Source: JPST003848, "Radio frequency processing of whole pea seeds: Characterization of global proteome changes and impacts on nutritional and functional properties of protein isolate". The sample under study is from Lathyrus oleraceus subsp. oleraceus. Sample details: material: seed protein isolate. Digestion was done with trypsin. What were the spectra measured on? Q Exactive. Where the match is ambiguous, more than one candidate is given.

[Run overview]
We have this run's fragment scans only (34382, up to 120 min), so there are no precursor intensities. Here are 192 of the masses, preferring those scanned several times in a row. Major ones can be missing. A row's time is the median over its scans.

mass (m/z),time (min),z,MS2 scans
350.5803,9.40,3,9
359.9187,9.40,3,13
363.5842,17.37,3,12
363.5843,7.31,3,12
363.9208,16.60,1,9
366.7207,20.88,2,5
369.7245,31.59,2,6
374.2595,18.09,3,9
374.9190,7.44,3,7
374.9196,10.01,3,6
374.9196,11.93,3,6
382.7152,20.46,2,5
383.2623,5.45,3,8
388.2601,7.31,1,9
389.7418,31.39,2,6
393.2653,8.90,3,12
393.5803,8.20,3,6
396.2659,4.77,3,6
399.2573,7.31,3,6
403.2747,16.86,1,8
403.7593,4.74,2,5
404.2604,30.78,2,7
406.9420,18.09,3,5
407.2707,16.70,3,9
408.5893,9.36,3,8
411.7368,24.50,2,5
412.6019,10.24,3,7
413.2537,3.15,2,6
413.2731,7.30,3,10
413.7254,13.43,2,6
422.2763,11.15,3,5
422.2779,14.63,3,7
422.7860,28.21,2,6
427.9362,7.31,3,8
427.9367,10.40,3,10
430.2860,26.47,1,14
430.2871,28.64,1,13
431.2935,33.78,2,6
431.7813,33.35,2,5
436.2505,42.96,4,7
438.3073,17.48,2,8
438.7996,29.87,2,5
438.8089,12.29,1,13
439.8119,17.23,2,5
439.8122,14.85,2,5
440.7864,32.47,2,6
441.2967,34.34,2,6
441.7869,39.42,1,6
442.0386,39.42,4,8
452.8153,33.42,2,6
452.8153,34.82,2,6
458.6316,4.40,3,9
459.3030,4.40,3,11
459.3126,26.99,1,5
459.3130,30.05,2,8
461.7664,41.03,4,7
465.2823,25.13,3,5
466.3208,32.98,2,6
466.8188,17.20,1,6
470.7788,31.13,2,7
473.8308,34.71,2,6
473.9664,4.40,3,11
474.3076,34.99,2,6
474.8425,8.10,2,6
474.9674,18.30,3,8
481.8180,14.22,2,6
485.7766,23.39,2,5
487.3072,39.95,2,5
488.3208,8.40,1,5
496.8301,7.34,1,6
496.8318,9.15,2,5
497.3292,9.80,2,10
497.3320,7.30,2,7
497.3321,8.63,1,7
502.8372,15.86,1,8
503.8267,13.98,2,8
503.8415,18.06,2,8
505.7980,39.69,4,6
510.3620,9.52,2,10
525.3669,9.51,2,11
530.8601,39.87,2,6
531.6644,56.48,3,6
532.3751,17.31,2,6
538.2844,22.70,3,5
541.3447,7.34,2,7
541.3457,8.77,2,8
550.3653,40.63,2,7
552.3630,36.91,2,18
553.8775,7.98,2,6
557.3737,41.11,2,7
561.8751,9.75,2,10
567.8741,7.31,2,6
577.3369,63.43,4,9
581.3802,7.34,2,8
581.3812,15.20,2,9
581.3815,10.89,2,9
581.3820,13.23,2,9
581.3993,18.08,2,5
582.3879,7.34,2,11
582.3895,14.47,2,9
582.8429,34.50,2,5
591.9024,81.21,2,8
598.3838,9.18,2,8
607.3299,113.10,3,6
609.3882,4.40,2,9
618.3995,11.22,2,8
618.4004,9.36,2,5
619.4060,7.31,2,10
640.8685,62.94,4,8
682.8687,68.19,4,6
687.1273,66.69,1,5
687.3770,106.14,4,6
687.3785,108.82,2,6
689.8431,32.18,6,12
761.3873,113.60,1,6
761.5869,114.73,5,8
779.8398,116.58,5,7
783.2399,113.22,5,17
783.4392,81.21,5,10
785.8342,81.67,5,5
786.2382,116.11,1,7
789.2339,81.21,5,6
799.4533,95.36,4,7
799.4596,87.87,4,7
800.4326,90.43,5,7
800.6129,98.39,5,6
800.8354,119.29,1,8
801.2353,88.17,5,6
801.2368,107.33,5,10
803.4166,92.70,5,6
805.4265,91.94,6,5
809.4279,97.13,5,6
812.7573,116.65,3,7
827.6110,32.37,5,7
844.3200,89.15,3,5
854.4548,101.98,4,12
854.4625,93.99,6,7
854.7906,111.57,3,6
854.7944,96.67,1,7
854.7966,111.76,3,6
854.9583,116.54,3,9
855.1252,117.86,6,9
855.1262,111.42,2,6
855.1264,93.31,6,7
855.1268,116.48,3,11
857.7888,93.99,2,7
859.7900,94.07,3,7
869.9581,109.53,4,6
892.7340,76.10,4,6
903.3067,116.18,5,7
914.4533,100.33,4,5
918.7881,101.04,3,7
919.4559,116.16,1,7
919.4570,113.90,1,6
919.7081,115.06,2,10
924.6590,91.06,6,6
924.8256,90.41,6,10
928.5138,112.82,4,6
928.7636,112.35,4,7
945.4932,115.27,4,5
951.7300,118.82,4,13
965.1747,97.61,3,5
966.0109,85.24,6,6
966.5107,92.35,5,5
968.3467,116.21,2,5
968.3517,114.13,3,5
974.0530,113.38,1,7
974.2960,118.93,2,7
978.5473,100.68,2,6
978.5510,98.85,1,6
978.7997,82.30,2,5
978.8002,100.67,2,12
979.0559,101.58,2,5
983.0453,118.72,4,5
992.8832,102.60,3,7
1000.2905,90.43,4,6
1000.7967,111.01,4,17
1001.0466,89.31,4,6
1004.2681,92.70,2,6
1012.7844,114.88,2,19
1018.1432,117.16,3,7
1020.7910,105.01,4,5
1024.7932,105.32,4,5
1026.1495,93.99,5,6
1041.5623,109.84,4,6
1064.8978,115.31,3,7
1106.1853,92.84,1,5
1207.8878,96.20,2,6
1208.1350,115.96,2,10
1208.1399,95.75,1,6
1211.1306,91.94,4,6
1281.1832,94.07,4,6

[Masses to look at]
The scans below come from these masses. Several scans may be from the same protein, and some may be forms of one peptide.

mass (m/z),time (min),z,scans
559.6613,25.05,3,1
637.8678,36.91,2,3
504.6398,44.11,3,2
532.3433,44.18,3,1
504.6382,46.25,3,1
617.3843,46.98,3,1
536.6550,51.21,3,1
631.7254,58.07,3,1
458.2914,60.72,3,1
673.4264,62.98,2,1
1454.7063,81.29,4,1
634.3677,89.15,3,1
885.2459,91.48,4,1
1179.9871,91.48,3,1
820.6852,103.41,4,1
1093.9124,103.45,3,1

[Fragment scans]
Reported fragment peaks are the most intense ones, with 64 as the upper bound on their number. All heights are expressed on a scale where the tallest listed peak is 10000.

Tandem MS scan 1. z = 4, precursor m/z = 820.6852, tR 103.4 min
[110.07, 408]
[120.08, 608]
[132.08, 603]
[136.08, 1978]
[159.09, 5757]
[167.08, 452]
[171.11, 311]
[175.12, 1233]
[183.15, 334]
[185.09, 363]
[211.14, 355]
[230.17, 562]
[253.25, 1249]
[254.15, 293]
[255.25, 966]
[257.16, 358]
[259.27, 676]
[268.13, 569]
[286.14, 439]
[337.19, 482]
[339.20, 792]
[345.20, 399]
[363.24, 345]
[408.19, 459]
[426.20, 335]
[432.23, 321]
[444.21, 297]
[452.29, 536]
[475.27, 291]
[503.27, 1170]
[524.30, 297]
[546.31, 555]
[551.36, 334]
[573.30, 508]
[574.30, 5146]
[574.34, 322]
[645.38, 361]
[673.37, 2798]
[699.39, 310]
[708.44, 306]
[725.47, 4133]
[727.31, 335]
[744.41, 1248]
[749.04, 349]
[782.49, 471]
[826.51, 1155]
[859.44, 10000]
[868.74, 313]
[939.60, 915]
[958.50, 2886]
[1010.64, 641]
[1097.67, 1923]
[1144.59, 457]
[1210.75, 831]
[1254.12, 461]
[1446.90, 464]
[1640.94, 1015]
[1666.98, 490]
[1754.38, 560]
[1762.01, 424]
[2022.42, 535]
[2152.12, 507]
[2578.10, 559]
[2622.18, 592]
Peak identities: 120.08 -> imm(F) | 136.08 -> imm(Y) | 159.09 -> imm(W) | 167.08 -> int PS-H2O | 171.11 -> int AV | 175.12 -> y1 | 183.15 -> int PL-CO | 185.09 -> int PS | 211.14 -> int PL | 230.17 -> intact tag | 257.16 -> y2-NH3 | 286.14 -> int VAD | 339.20 -> int PLQ | 345.20 -> b1 | 363.24 -> y6++ | 432.23 -> b2 | 444.21 -> int PSTSA | 452.29 -> int PLQL | 475.27 -> a3 | 503.27 -> b3 | 546.31 -> a4 | 551.36 -> int PLQLV | 574.30 -> b4 | 645.38 -> a5 | 673.37 -> b5 | 708.44 -> y6-NH3 | 725.47 -> y6 | 744.41 -> b6 | 826.51 -> y7 | 859.44 -> b7 | 939.60 -> y8 | 958.50 -> b8 | 1010.64 -> y9 | 1097.67 -> y10 | 1144.59 -> b9 | 1210.75 -> y11
Leading candidate: (+229.16)-DSAAVADVWPSTSAFDGYLSALTPLQLVR (prob. 0.99)

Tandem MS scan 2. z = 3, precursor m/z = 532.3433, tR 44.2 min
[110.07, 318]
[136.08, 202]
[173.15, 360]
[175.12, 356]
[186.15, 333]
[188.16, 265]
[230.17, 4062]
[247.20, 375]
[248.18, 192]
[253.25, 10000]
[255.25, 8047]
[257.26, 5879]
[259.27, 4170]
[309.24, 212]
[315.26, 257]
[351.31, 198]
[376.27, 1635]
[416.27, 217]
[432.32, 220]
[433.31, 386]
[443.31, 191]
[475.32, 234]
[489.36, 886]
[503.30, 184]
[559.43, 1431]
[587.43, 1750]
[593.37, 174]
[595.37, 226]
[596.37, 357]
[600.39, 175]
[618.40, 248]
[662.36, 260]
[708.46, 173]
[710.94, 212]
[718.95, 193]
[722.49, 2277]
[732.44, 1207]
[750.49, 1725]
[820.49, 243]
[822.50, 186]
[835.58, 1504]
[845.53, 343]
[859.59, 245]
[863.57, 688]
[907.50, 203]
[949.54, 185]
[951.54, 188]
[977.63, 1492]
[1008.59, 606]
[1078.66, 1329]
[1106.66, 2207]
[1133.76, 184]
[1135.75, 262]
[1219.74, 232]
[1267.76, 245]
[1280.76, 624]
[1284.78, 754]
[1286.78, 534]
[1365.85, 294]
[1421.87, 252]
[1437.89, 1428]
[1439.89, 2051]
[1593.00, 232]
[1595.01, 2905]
Peak identities: 136.08 -> imm(Y) | 230.17 -> intact tag | 376.27 -> y1 | 489.36 -> y2 | 559.43 -> a1 | 587.43 -> b1 | 600.39 -> y3-H2O | 618.40 -> y3 | 722.49 -> a2 | 732.44 -> y4 | 750.49 -> b2 | 835.58 -> a3 | 845.53 -> y5 | 863.57 -> b3 | 977.63 -> b4 | 1008.59 -> y6 | 1078.66 -> a5 | 1106.66 -> b5 | 1219.74 -> b6 | 1595.01 -> precursor
Leading candidate: (+229.16)-K(+229.16)YINELK(+229.16) (prob. 0.99)

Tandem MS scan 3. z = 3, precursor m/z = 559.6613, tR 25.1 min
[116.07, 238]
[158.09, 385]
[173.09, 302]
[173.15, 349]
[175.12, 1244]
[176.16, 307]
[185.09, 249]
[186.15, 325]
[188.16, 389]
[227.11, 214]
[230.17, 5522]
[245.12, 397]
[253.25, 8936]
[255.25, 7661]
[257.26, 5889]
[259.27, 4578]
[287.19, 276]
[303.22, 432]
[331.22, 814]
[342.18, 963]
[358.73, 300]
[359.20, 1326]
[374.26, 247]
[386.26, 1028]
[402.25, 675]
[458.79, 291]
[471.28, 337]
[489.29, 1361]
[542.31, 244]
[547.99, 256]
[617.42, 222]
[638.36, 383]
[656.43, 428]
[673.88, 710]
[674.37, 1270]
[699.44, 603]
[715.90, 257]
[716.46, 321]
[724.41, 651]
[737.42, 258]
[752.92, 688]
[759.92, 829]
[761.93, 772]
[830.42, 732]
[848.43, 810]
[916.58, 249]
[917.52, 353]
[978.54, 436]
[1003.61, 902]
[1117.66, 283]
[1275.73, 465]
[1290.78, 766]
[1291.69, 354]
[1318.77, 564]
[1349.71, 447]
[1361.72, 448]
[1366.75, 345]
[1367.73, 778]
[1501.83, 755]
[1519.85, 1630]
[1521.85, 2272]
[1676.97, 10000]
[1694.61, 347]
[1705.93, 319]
Peak identities: 158.09 -> y1-NH3 | 175.12 -> y1 | 230.17 -> intact tag | 245.12 -> y2-NH3 | 303.22 -> a1 | 331.22 -> b1 | 342.18 -> y3-NH3 | 358.73 -> y4++ | 359.20 -> y3 | 374.26 -> a2 | 402.25 -> b2 | 458.79 -> y6++ | 471.28 -> b3-H2O | 489.29 -> b3 | 542.31 -> b4-H2O | 638.36 -> y10++ | 673.88 -> y11++ | 674.37 -> b5 | 699.44 -> y4-NH3 | 716.46 -> y4 | 830.42 -> b7-H2O | 848.43 -> b7 | 916.58 -> y6 | 1003.61 -> y7 | 1117.66 -> y8 | 1275.73 -> y10 | 1290.78 -> a9 | 1318.77 -> b9 | 1676.97 -> precursor
Leading candidate: (+229.16)-TASANSSIK(+229.16)PSR (prob. 0.99)

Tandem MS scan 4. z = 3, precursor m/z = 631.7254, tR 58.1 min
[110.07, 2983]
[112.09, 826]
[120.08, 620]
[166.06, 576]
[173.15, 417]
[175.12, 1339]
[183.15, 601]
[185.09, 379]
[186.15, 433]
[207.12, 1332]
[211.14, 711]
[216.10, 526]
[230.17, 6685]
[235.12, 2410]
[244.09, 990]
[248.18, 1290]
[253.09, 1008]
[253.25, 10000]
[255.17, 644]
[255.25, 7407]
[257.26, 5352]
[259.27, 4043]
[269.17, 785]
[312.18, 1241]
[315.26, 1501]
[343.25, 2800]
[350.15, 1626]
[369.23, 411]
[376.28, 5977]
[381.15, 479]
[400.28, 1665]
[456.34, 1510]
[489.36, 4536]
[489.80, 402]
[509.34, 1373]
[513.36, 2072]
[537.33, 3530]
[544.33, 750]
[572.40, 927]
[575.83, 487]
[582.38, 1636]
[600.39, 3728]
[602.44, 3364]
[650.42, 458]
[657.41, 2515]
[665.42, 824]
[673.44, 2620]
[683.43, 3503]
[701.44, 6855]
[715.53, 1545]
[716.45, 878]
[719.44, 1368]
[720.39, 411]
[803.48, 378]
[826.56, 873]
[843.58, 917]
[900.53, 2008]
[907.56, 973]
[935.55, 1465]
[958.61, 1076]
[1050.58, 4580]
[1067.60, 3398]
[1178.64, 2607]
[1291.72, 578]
Peak identities: 110.07 -> imm(H) | 207.12 -> int PH-CO | 216.10 -> int DQ-CO | 230.17 -> intact tag | 235.12 -> int PH | 244.09 -> int DQ | 253.09 -> int HD | 315.26 -> a1 | 343.25 -> b1 | 350.15 -> int PHD | 376.28 -> y1 | 381.15 -> int HDQ | 456.34 -> b2 | 489.36 -> y2 | 513.36 -> b3 | 572.40 -> a4 | 582.38 -> b4-H2O | 600.39 -> b4 | 602.44 -> y3 | 673.44 -> a5 | 683.43 -> b5-H2O | 701.44 -> b5 | 715.53 -> y4 | 826.56 -> y5-NH3 | 843.58 -> y5 | 907.56 -> a7 | 935.55 -> b7 | 958.61 -> y6 | 1050.58 -> b8 | 1178.64 -> b9 | 1291.72 -> b10
Leading candidate: (+229.16)-LLGSTPHDQLLIK(+229.16) (prob. 0.99)

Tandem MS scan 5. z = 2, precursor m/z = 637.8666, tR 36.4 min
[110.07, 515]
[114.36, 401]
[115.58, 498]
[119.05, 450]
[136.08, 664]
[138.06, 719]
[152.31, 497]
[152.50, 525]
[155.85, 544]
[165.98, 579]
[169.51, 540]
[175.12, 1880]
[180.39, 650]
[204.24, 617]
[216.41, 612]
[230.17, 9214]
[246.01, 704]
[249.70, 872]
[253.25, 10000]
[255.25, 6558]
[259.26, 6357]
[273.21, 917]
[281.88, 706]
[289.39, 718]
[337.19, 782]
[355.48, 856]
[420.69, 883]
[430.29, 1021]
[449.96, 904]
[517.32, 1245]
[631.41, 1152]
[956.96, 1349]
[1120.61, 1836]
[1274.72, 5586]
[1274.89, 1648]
Peak identities: no assignments
Leading candidate: none found

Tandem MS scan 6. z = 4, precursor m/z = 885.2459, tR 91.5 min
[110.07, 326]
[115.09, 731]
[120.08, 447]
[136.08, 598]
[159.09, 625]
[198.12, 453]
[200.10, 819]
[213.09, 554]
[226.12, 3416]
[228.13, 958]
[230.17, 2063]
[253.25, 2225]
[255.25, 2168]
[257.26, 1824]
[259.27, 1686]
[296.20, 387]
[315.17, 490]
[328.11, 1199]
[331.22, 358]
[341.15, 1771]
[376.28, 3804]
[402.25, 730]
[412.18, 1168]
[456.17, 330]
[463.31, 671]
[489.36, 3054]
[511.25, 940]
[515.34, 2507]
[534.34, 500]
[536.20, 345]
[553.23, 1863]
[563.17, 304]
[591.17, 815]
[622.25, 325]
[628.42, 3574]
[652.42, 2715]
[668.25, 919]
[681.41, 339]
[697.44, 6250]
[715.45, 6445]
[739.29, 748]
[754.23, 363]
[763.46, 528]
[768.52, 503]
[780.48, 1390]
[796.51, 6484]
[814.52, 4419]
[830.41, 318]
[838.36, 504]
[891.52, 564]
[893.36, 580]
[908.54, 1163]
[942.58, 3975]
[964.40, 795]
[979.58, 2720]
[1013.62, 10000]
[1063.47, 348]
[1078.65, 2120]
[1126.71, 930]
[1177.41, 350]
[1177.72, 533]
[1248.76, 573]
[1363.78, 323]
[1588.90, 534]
Peak identities: 136.08 -> imm(Y) | 198.12 -> int PQ-CO | 200.10 -> int QA | 213.09 -> int PD | 226.12 -> int PQ | 228.13 -> int VQ | 230.17 -> intact tag | 315.17 -> int SVQ | 328.11 -> int PDD | 331.22 -> b1 | 341.15 -> int QPD | 376.28 -> y1 | 402.25 -> b2 | 412.18 -> int PQDA | 456.17 -> int QPDD | 489.36 -> y2 | 511.25 -> int PQDAV | 515.34 -> b3 | 553.23 -> int PQPDD | 628.42 -> b4 | 652.42 -> y3 | 668.25 -> int PDDPQD | 697.44 -> b5-H2O | 715.45 -> b5 | 763.46 -> y4-NH3 | 780.48 -> y4 | 796.51 -> b6-H2O | 814.52 -> b6 | 891.52 -> y5-NH3 | 908.54 -> y5 | 942.58 -> b7 | 979.58 -> y6 | 1013.62 -> b8 | 1078.65 -> y7 | 1126.71 -> b9 | 1177.72 -> y8 | 1248.76 -> y9 | 1363.78 -> y10 | 1588.90 -> y12
Leading candidate: (+229.16)-TALLSVQALLSAPQPDDPQDAVVAQQYLK(+229.16) (prob. 0.99)

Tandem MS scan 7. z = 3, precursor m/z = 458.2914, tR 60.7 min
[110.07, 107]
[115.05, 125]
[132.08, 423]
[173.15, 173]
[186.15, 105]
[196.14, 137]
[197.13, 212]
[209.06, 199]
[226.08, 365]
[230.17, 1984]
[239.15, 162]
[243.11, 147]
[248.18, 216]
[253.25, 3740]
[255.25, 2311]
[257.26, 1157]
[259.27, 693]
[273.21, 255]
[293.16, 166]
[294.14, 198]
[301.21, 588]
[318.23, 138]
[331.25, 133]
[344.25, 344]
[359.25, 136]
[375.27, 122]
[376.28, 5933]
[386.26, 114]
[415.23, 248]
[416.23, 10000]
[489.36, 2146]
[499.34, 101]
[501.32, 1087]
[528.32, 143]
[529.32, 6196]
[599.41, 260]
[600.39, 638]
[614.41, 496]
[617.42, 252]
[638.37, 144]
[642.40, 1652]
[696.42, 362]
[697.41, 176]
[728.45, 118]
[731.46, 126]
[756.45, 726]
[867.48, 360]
Peak identities: 230.17 -> intact tag | 243.11 -> int NQ | 273.21 -> a1 | 301.21 -> b1 | 359.25 -> y1-NH3 | 376.28 -> y1 | 416.23 -> b2 | 489.36 -> y2 | 501.32 -> a3 | 528.32 -> y7-NH3++ | 529.32 -> b3 | 599.41 -> y3-H2O | 600.39 -> y3-NH3 | 614.41 -> a4 | 617.42 -> y3 | 642.40 -> b4 | 728.45 -> a5 | 731.46 -> y4 | 756.45 -> b5 | 867.48 -> b6-NH3
Leading candidate: (+229.16)-ADLLNQLK(+229.16) (prob. 0.99)

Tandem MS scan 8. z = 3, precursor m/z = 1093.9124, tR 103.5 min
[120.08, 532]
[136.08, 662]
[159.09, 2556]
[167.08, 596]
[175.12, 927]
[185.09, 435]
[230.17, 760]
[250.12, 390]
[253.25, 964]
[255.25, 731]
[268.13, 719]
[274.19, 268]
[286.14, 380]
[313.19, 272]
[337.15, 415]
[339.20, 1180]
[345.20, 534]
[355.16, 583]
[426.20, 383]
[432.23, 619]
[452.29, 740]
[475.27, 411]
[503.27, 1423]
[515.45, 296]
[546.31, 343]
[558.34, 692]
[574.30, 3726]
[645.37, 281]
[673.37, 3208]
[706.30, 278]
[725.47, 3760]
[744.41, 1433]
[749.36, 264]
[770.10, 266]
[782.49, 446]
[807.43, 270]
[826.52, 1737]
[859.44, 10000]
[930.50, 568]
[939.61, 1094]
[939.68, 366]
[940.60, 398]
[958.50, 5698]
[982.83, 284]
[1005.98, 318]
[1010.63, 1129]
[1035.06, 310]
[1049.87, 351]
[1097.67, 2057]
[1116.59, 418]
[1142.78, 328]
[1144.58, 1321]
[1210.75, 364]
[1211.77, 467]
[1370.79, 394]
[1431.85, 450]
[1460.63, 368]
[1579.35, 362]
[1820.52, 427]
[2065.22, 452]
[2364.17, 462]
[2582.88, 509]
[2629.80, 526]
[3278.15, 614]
The same neutral mass as scan 1, in a different charge state and at about the same time. Recurring here: that scan's b8, b9, y1, y6, y7, y9, y10 and y11.
Peak identities: 120.08 -> imm(F) | 136.08 -> imm(Y) | 159.09 -> imm(W) | 167.08 -> int PS-H2O | 175.12 -> y1 | 185.09 -> int PS | 230.17 -> intact tag | 274.19 -> y2 | 286.14 -> int VAD | 313.19 -> int AAVA | 339.20 -> int PLQ | 345.20 -> b1 | 432.23 -> b2 | 452.29 -> int PLQL | 475.27 -> a3 | 503.27 -> b3 | 546.31 -> a4 | 574.30 -> b4 | 645.37 -> a5 | 673.37 -> b5 | 725.47 -> y6 | 744.41 -> b6 | 826.52 -> y7 | 859.44 -> b7 | 930.50 -> a8 | 958.50 -> b8 | 1010.63 -> y9 | 1097.67 -> y10 | 1116.59 -> a9 | 1144.58 -> b9 | 1210.75 -> y11
Leading candidate: (+229.16)-DSAAVADVWPSTSAFDGYLSALTPLQLVR (prob. 0.99)

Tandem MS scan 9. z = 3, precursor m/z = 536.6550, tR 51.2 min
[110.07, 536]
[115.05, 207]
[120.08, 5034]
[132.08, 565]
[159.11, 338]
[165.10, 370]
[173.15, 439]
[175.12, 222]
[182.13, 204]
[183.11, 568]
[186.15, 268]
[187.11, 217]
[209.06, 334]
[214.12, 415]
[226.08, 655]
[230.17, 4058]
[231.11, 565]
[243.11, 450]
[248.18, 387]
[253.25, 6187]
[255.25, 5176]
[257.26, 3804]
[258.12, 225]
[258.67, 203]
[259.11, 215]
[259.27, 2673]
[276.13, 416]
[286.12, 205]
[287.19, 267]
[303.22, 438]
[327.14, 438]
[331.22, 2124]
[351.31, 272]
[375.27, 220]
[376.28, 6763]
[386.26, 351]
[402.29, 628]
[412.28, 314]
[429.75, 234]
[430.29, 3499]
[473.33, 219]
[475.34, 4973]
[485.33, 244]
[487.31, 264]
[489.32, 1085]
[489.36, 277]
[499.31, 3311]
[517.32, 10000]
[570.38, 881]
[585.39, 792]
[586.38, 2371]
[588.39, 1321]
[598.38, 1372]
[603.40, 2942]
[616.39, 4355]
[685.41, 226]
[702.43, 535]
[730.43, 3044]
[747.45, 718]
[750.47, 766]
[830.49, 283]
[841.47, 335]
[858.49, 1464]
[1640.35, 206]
Peak identities: 120.08 -> imm(F) | 159.11 -> int VS-CO | 187.11 -> int VS | 214.12 -> int VN | 230.17 -> intact tag | 243.11 -> int NQ | 276.13 -> int QF | 303.22 -> a1 | 331.22 -> b1 | 376.28 -> y1 | 402.29 -> a2 | 412.28 -> b2-H2O | 430.29 -> b2 | 475.34 -> y2 | 489.32 -> a3 | 499.31 -> b3-H2O | 517.32 -> b3 | 585.39 -> y3-H2O | 586.38 -> y3-NH3 | 588.39 -> a4 | 598.38 -> b4-H2O | 603.40 -> y3 | 616.39 -> b4 | 702.43 -> a5 | 730.43 -> b5 | 750.47 -> y4 | 830.49 -> a6 | 841.47 -> b6-NH3 | 858.49 -> b6
Leading candidate: (+229.16)-TVSVNQFQVK(+229.16) (prob. 0.99)

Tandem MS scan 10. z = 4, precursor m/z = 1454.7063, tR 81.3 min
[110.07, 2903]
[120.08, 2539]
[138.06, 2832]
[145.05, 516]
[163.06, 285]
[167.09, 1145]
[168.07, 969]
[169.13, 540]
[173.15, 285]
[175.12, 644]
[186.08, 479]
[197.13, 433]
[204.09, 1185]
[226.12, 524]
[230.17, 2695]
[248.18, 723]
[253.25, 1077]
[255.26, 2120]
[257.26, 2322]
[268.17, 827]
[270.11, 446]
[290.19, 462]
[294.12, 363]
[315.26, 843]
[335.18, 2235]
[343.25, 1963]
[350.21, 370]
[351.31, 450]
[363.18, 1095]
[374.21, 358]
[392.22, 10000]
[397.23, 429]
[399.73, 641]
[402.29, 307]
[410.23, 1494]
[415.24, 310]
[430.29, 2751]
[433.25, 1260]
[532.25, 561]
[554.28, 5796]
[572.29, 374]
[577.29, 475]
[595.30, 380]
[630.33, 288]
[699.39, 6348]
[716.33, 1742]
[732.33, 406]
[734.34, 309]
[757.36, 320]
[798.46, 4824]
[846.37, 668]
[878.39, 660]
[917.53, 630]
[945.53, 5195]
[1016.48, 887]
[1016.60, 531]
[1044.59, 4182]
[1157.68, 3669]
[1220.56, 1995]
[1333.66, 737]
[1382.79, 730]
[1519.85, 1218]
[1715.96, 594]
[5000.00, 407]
Peak identities: no assignments
Leading candidate: no reliable match

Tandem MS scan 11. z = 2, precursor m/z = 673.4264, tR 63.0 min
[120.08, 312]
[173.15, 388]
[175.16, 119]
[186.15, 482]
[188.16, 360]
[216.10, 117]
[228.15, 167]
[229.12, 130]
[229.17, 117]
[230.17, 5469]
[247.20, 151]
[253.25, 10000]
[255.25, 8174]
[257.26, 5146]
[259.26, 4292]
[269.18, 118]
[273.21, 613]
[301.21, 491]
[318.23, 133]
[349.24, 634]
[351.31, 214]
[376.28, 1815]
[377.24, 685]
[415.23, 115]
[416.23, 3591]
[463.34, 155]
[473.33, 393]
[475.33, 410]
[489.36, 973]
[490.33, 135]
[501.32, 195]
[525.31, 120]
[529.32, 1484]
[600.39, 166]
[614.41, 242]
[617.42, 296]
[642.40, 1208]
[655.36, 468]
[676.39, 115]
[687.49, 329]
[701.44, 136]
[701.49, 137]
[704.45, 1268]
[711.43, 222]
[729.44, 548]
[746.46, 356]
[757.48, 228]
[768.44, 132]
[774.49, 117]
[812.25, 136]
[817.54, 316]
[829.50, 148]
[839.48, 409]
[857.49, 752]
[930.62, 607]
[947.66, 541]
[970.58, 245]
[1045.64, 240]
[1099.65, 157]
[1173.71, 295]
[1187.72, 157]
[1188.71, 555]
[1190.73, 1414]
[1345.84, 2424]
Peak identities: 230.17 -> intact tag | 273.21 -> a1 | 301.21 -> b1 | 376.28 -> y1 | 416.23 -> b2 | 489.36 -> y2 | 501.32 -> a3 | 529.32 -> b3 | 600.39 -> y3-NH3 | 614.41 -> a4 | 617.42 -> y3 | 642.40 -> b4 | 701.44 -> a5 | 704.45 -> y4 | 711.43 -> b5-H2O | 729.44 -> b5 | 817.54 -> y5 | 829.50 -> a6 | 839.48 -> b6-H2O | 857.49 -> b6 | 930.62 -> y6 | 970.58 -> b7 | 1045.64 -> y7 | 1345.84 -> precursor
Leading candidate: (+229.16)-ADLLSQLK(+229.16) (prob. 0.99)

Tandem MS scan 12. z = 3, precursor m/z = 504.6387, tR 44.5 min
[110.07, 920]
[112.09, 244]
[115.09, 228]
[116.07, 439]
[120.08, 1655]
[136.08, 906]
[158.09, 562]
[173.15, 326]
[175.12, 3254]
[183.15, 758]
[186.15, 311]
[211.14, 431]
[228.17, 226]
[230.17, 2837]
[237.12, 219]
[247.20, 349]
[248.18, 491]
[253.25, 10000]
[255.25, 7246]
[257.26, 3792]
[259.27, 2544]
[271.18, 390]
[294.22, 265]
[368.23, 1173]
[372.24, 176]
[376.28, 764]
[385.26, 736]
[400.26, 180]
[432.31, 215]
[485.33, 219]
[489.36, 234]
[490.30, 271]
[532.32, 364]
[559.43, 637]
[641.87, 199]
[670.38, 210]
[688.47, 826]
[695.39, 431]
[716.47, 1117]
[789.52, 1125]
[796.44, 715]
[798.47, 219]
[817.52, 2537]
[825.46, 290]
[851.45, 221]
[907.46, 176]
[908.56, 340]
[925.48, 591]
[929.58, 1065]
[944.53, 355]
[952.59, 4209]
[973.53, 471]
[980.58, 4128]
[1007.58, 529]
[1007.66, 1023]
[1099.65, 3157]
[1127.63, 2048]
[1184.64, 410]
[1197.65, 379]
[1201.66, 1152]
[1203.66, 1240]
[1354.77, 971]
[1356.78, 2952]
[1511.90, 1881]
Peak identities: 112.09 -> imm(R-NH3) | 120.08 -> imm(F) | 136.08 -> imm(Y) | 158.09 -> y1-NH3 | 175.12 -> y1 | 230.17 -> intact tag | 271.18 -> y2-NH3 | 294.22 -> b1++ | 368.23 -> y3-NH3 | 385.26 -> y3 | 400.26 -> b3-H2O++ | 532.32 -> y4 | 559.43 -> a1 | 688.47 -> a2 | 695.39 -> y5 | 716.47 -> b2 | 789.52 -> a3 | 796.44 -> y6 | 817.52 -> b3 | 907.46 -> y7-H2O | 925.48 -> y7 | 952.59 -> a4 | 980.58 -> b4 | 1511.90 -> precursor
Leading candidate: (+229.16)-K(+229.16)ETYFPLR (prob. 0.99)

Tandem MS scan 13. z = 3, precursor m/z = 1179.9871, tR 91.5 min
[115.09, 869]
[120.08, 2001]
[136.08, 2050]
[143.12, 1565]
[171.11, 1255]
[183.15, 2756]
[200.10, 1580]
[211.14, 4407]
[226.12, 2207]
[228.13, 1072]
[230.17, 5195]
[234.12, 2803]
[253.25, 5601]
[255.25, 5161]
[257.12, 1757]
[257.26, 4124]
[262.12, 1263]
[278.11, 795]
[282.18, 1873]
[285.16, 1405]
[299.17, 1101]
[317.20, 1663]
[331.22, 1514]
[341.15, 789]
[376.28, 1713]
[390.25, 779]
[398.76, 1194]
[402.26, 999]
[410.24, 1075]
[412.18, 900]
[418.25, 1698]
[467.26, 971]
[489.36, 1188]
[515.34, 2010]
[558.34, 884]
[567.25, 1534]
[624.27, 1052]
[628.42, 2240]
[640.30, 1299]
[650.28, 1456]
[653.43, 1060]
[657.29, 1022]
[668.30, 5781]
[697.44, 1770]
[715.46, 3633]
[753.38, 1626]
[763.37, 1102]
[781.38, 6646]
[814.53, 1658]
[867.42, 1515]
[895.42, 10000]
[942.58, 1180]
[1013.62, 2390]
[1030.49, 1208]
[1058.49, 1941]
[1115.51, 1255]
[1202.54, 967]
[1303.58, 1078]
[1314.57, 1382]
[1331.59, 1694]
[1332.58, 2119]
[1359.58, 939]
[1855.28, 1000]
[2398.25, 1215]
Same neutral mass as scan 6, in a different charge state and at about the same time. Recurring here: that scan's b3, b4, b5, b6, b7, b8, y1 and y2.
Peak identities: 136.08 -> imm(Y) | 230.17 -> intact tag | 331.22 -> b1 | 376.28 -> y1 | 402.26 -> b2 | 489.36 -> y2 | 515.34 -> b3 | 628.42 -> b4 | 697.44 -> b5-H2O | 715.46 -> b5 | 814.53 -> b6 | 942.58 -> b7 | 1013.62 -> b8
Leading candidate: (+229.16)-TALLSVQALLSAPQPDDPQDAVVAQQYLK(+229.16) (prob. 0.90)

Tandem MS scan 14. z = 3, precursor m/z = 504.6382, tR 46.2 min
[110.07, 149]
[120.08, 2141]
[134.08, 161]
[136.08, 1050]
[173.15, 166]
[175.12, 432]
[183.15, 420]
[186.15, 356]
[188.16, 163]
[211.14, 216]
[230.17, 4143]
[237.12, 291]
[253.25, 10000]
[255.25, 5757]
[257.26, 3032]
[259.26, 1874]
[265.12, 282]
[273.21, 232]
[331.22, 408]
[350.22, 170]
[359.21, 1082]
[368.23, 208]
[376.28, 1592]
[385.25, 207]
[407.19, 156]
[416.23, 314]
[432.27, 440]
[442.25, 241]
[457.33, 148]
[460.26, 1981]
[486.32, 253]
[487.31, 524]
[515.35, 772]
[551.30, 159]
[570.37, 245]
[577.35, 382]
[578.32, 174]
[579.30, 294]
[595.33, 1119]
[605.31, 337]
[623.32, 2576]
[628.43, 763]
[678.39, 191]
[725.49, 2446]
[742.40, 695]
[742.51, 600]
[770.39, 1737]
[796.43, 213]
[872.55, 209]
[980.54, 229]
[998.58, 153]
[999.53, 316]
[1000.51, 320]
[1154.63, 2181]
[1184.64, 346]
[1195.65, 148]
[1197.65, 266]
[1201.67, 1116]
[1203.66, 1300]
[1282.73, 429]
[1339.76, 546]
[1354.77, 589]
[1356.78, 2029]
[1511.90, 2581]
Peak identities: 120.08 -> imm(F) | 136.08 -> imm(Y) | 230.17 -> intact tag | 331.22 -> a1 | 359.21 -> b1 | 376.28 -> y1 | 432.27 -> a2 | 442.25 -> b2-H2O | 460.26 -> b2 | 515.35 -> y2-NH3 | 577.35 -> y7++ | 595.33 -> a3 | 605.31 -> b3-H2O | 623.32 -> b3 | 628.43 -> y3-NH3 | 725.49 -> y4-NH3 | 742.40 -> a4 | 742.51 -> y4 | 770.39 -> b4 | 872.55 -> y5-NH3 | 980.54 -> b6 | 1511.90 -> precursor
Leading candidate: (+229.16)-ETYFPLRK(+229.16) (prob. 0.99)

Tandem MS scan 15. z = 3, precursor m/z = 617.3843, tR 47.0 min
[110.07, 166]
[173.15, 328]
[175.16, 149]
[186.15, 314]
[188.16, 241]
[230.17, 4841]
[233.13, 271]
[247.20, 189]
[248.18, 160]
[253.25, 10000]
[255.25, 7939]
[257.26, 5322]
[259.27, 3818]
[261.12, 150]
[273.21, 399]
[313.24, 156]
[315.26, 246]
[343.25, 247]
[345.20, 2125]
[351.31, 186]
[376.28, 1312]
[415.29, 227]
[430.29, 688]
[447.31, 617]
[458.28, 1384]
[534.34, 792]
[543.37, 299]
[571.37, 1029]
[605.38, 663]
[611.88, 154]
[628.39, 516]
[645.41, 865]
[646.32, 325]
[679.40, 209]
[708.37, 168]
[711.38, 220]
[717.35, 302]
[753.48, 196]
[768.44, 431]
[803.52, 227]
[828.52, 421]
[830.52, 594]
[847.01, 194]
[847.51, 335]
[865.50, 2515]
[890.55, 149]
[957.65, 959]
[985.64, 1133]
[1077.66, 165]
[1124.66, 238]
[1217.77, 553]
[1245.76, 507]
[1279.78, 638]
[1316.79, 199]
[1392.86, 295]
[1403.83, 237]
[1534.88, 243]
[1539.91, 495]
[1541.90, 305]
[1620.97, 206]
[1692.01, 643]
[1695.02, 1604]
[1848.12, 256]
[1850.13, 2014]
Peak identities: 230.17 -> intact tag | 345.20 -> b1 | 376.28 -> y1 | 430.29 -> a2 | 447.31 -> y2 | 458.28 -> b2 | 534.34 -> y3 | 543.37 -> a3 | 571.37 -> b3 | 605.38 -> y4 | 611.88 -> y7++ | 628.39 -> b4 | 753.48 -> y10++ | 768.44 -> y5 | 865.50 -> y6 | 957.65 -> a5 | 985.64 -> b5 | 1217.77 -> a7 | 1245.76 -> b7 | 1279.78 -> y8 | 1316.79 -> b8 | 1392.86 -> y9 | 1403.83 -> b9 | 1850.13 -> precursor
Leading candidate: (+229.16)-DLIGK(+229.16)PYASAK(+229.16) (prob. 0.99)

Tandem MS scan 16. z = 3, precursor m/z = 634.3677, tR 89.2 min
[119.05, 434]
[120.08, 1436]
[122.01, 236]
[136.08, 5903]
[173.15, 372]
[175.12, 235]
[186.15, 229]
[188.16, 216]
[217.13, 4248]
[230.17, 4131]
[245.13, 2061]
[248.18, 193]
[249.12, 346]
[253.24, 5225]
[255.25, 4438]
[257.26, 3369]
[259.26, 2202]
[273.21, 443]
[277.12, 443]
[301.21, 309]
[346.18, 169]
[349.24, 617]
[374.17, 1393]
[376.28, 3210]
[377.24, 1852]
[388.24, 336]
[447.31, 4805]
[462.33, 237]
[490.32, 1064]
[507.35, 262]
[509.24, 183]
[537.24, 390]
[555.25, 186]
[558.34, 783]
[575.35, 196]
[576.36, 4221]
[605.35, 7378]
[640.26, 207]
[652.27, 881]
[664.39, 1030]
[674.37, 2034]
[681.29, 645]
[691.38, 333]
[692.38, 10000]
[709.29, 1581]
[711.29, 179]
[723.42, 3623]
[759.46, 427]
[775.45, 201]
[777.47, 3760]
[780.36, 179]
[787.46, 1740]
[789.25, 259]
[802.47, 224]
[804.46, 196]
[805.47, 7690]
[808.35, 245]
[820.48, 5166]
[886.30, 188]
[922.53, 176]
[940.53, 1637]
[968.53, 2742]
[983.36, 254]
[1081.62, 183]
Peak identities: 120.08 -> imm(F) | 136.08 -> imm(Y) | 217.13 -> int PF-CO | 230.17 -> intact tag | 245.13 -> int PF | 249.12 -> int FE-CO | 277.12 -> int FE | 349.24 -> a1 | 374.17 -> int PFE | 376.28 -> y1 | 377.24 -> b1 | 447.31 -> y2 | 462.33 -> a2 | 490.32 -> b2 | 558.34 -> y3-H2O | 576.36 -> y3 | 605.35 -> b3 | 664.39 -> a4 | 674.37 -> b4-H2O | 692.38 -> b4 | 723.42 -> y4 | 777.47 -> a5 | 787.46 -> b5-H2O | 802.47 -> y5-H2O | 805.47 -> b5 | 820.48 -> y5 | 940.53 -> a6 | 968.53 -> b6 | 1081.62 -> b7
Leading candidate: (+229.16)-FLDSLYLPFEAK(+229.16) (prob. 0.99)

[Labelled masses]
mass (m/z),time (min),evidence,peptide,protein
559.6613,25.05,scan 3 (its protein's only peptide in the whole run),(+229.16)-TASANSSIK(+229.16)PSR,PB1 domain-containing protein (A0A9D5A842) (rests on one peptide)
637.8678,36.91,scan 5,unknown,-
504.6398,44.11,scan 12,(+229.16)-K(+229.16)ETYFPLR,60S ribosomal protein L35 (A0A9D4WFN0)
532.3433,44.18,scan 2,(+229.16)-K(+229.16)YINELK(+229.16),Heat shock 70 kDa protein 17 (A0A9D4WS67)
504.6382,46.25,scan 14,(+229.16)-ETYFPLRK(+229.16),60S ribosomal protein L35 (A0A9D4WFN0)
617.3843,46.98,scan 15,(+229.16)-DLIGK(+229.16)PYASAK(+229.16),Heat shock 70 kDa protein 17 (A0A9D4WS67)
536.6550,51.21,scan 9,(+229.16)-TVSVNQFQVK(+229.16),Heat shock 70 kDa protein 17 (A0A9D4WS67)
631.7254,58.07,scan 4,(+229.16)-LLGSTPHDQLLIK(+229.16),DUF7865 domain-containing protein (A0A9D5H0N0)
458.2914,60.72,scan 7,(+229.16)-ADLLNQLK(+229.16),a variant or close relative of 60S ribosomal protein L35 (A0A9D4WFN0)
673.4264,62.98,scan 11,(+229.16)-ADLLSQLK(+229.16),60S ribosomal protein L35 (A0A9D4WFN0)
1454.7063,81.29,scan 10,unknown,-
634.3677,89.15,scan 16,(+229.16)-FLDSLYLPFEAK(+229.16),Heat shock 70 kDa protein 17 (A0A9D4WS67)
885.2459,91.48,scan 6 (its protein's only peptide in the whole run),(+229.16)-TALLSVQALLSAPQPDDPQDAVVAQQYLK(+229.16),E2 ubiquitin-conjugating enzyme (A0A9D5AB34) (rests on one peptide)
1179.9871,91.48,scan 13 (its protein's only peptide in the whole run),(+229.16)-TALLSVQALLSAPQPDDPQDAVVAQQYLK(+229.16),E2 ubiquitin-conjugating enzyme (A0A9D5AB34) (rests on one peptide)
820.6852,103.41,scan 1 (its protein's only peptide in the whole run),(+229.16)-DSAAVADVWPSTSAFDGYLSALTPLQLVR,TBCC domain-containing protein 1 (A0A9D5B257) (rests on one peptide)
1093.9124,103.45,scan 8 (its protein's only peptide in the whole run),(+229.16)-DSAAVADVWPSTSAFDGYLSALTPLQLVR,TBCC domain-containing protein 1 (A0A9D5B257) (rests on one peptide)

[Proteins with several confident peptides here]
- Scans 2, 9, 15 and 16: 4 peptides of Heat shock 70 kDa protein 17 (KIW84_053146, A0A9D4WS67). These scans cover residues 96-106, 108-119, 248-257 and 755-761 of its 894 residues.
- Scans 7, 11, 12 and 14: 4 peptides of 60S ribosomal protein L35 (KIW84_066393, A0A9D4WFN0) or of its close relatives.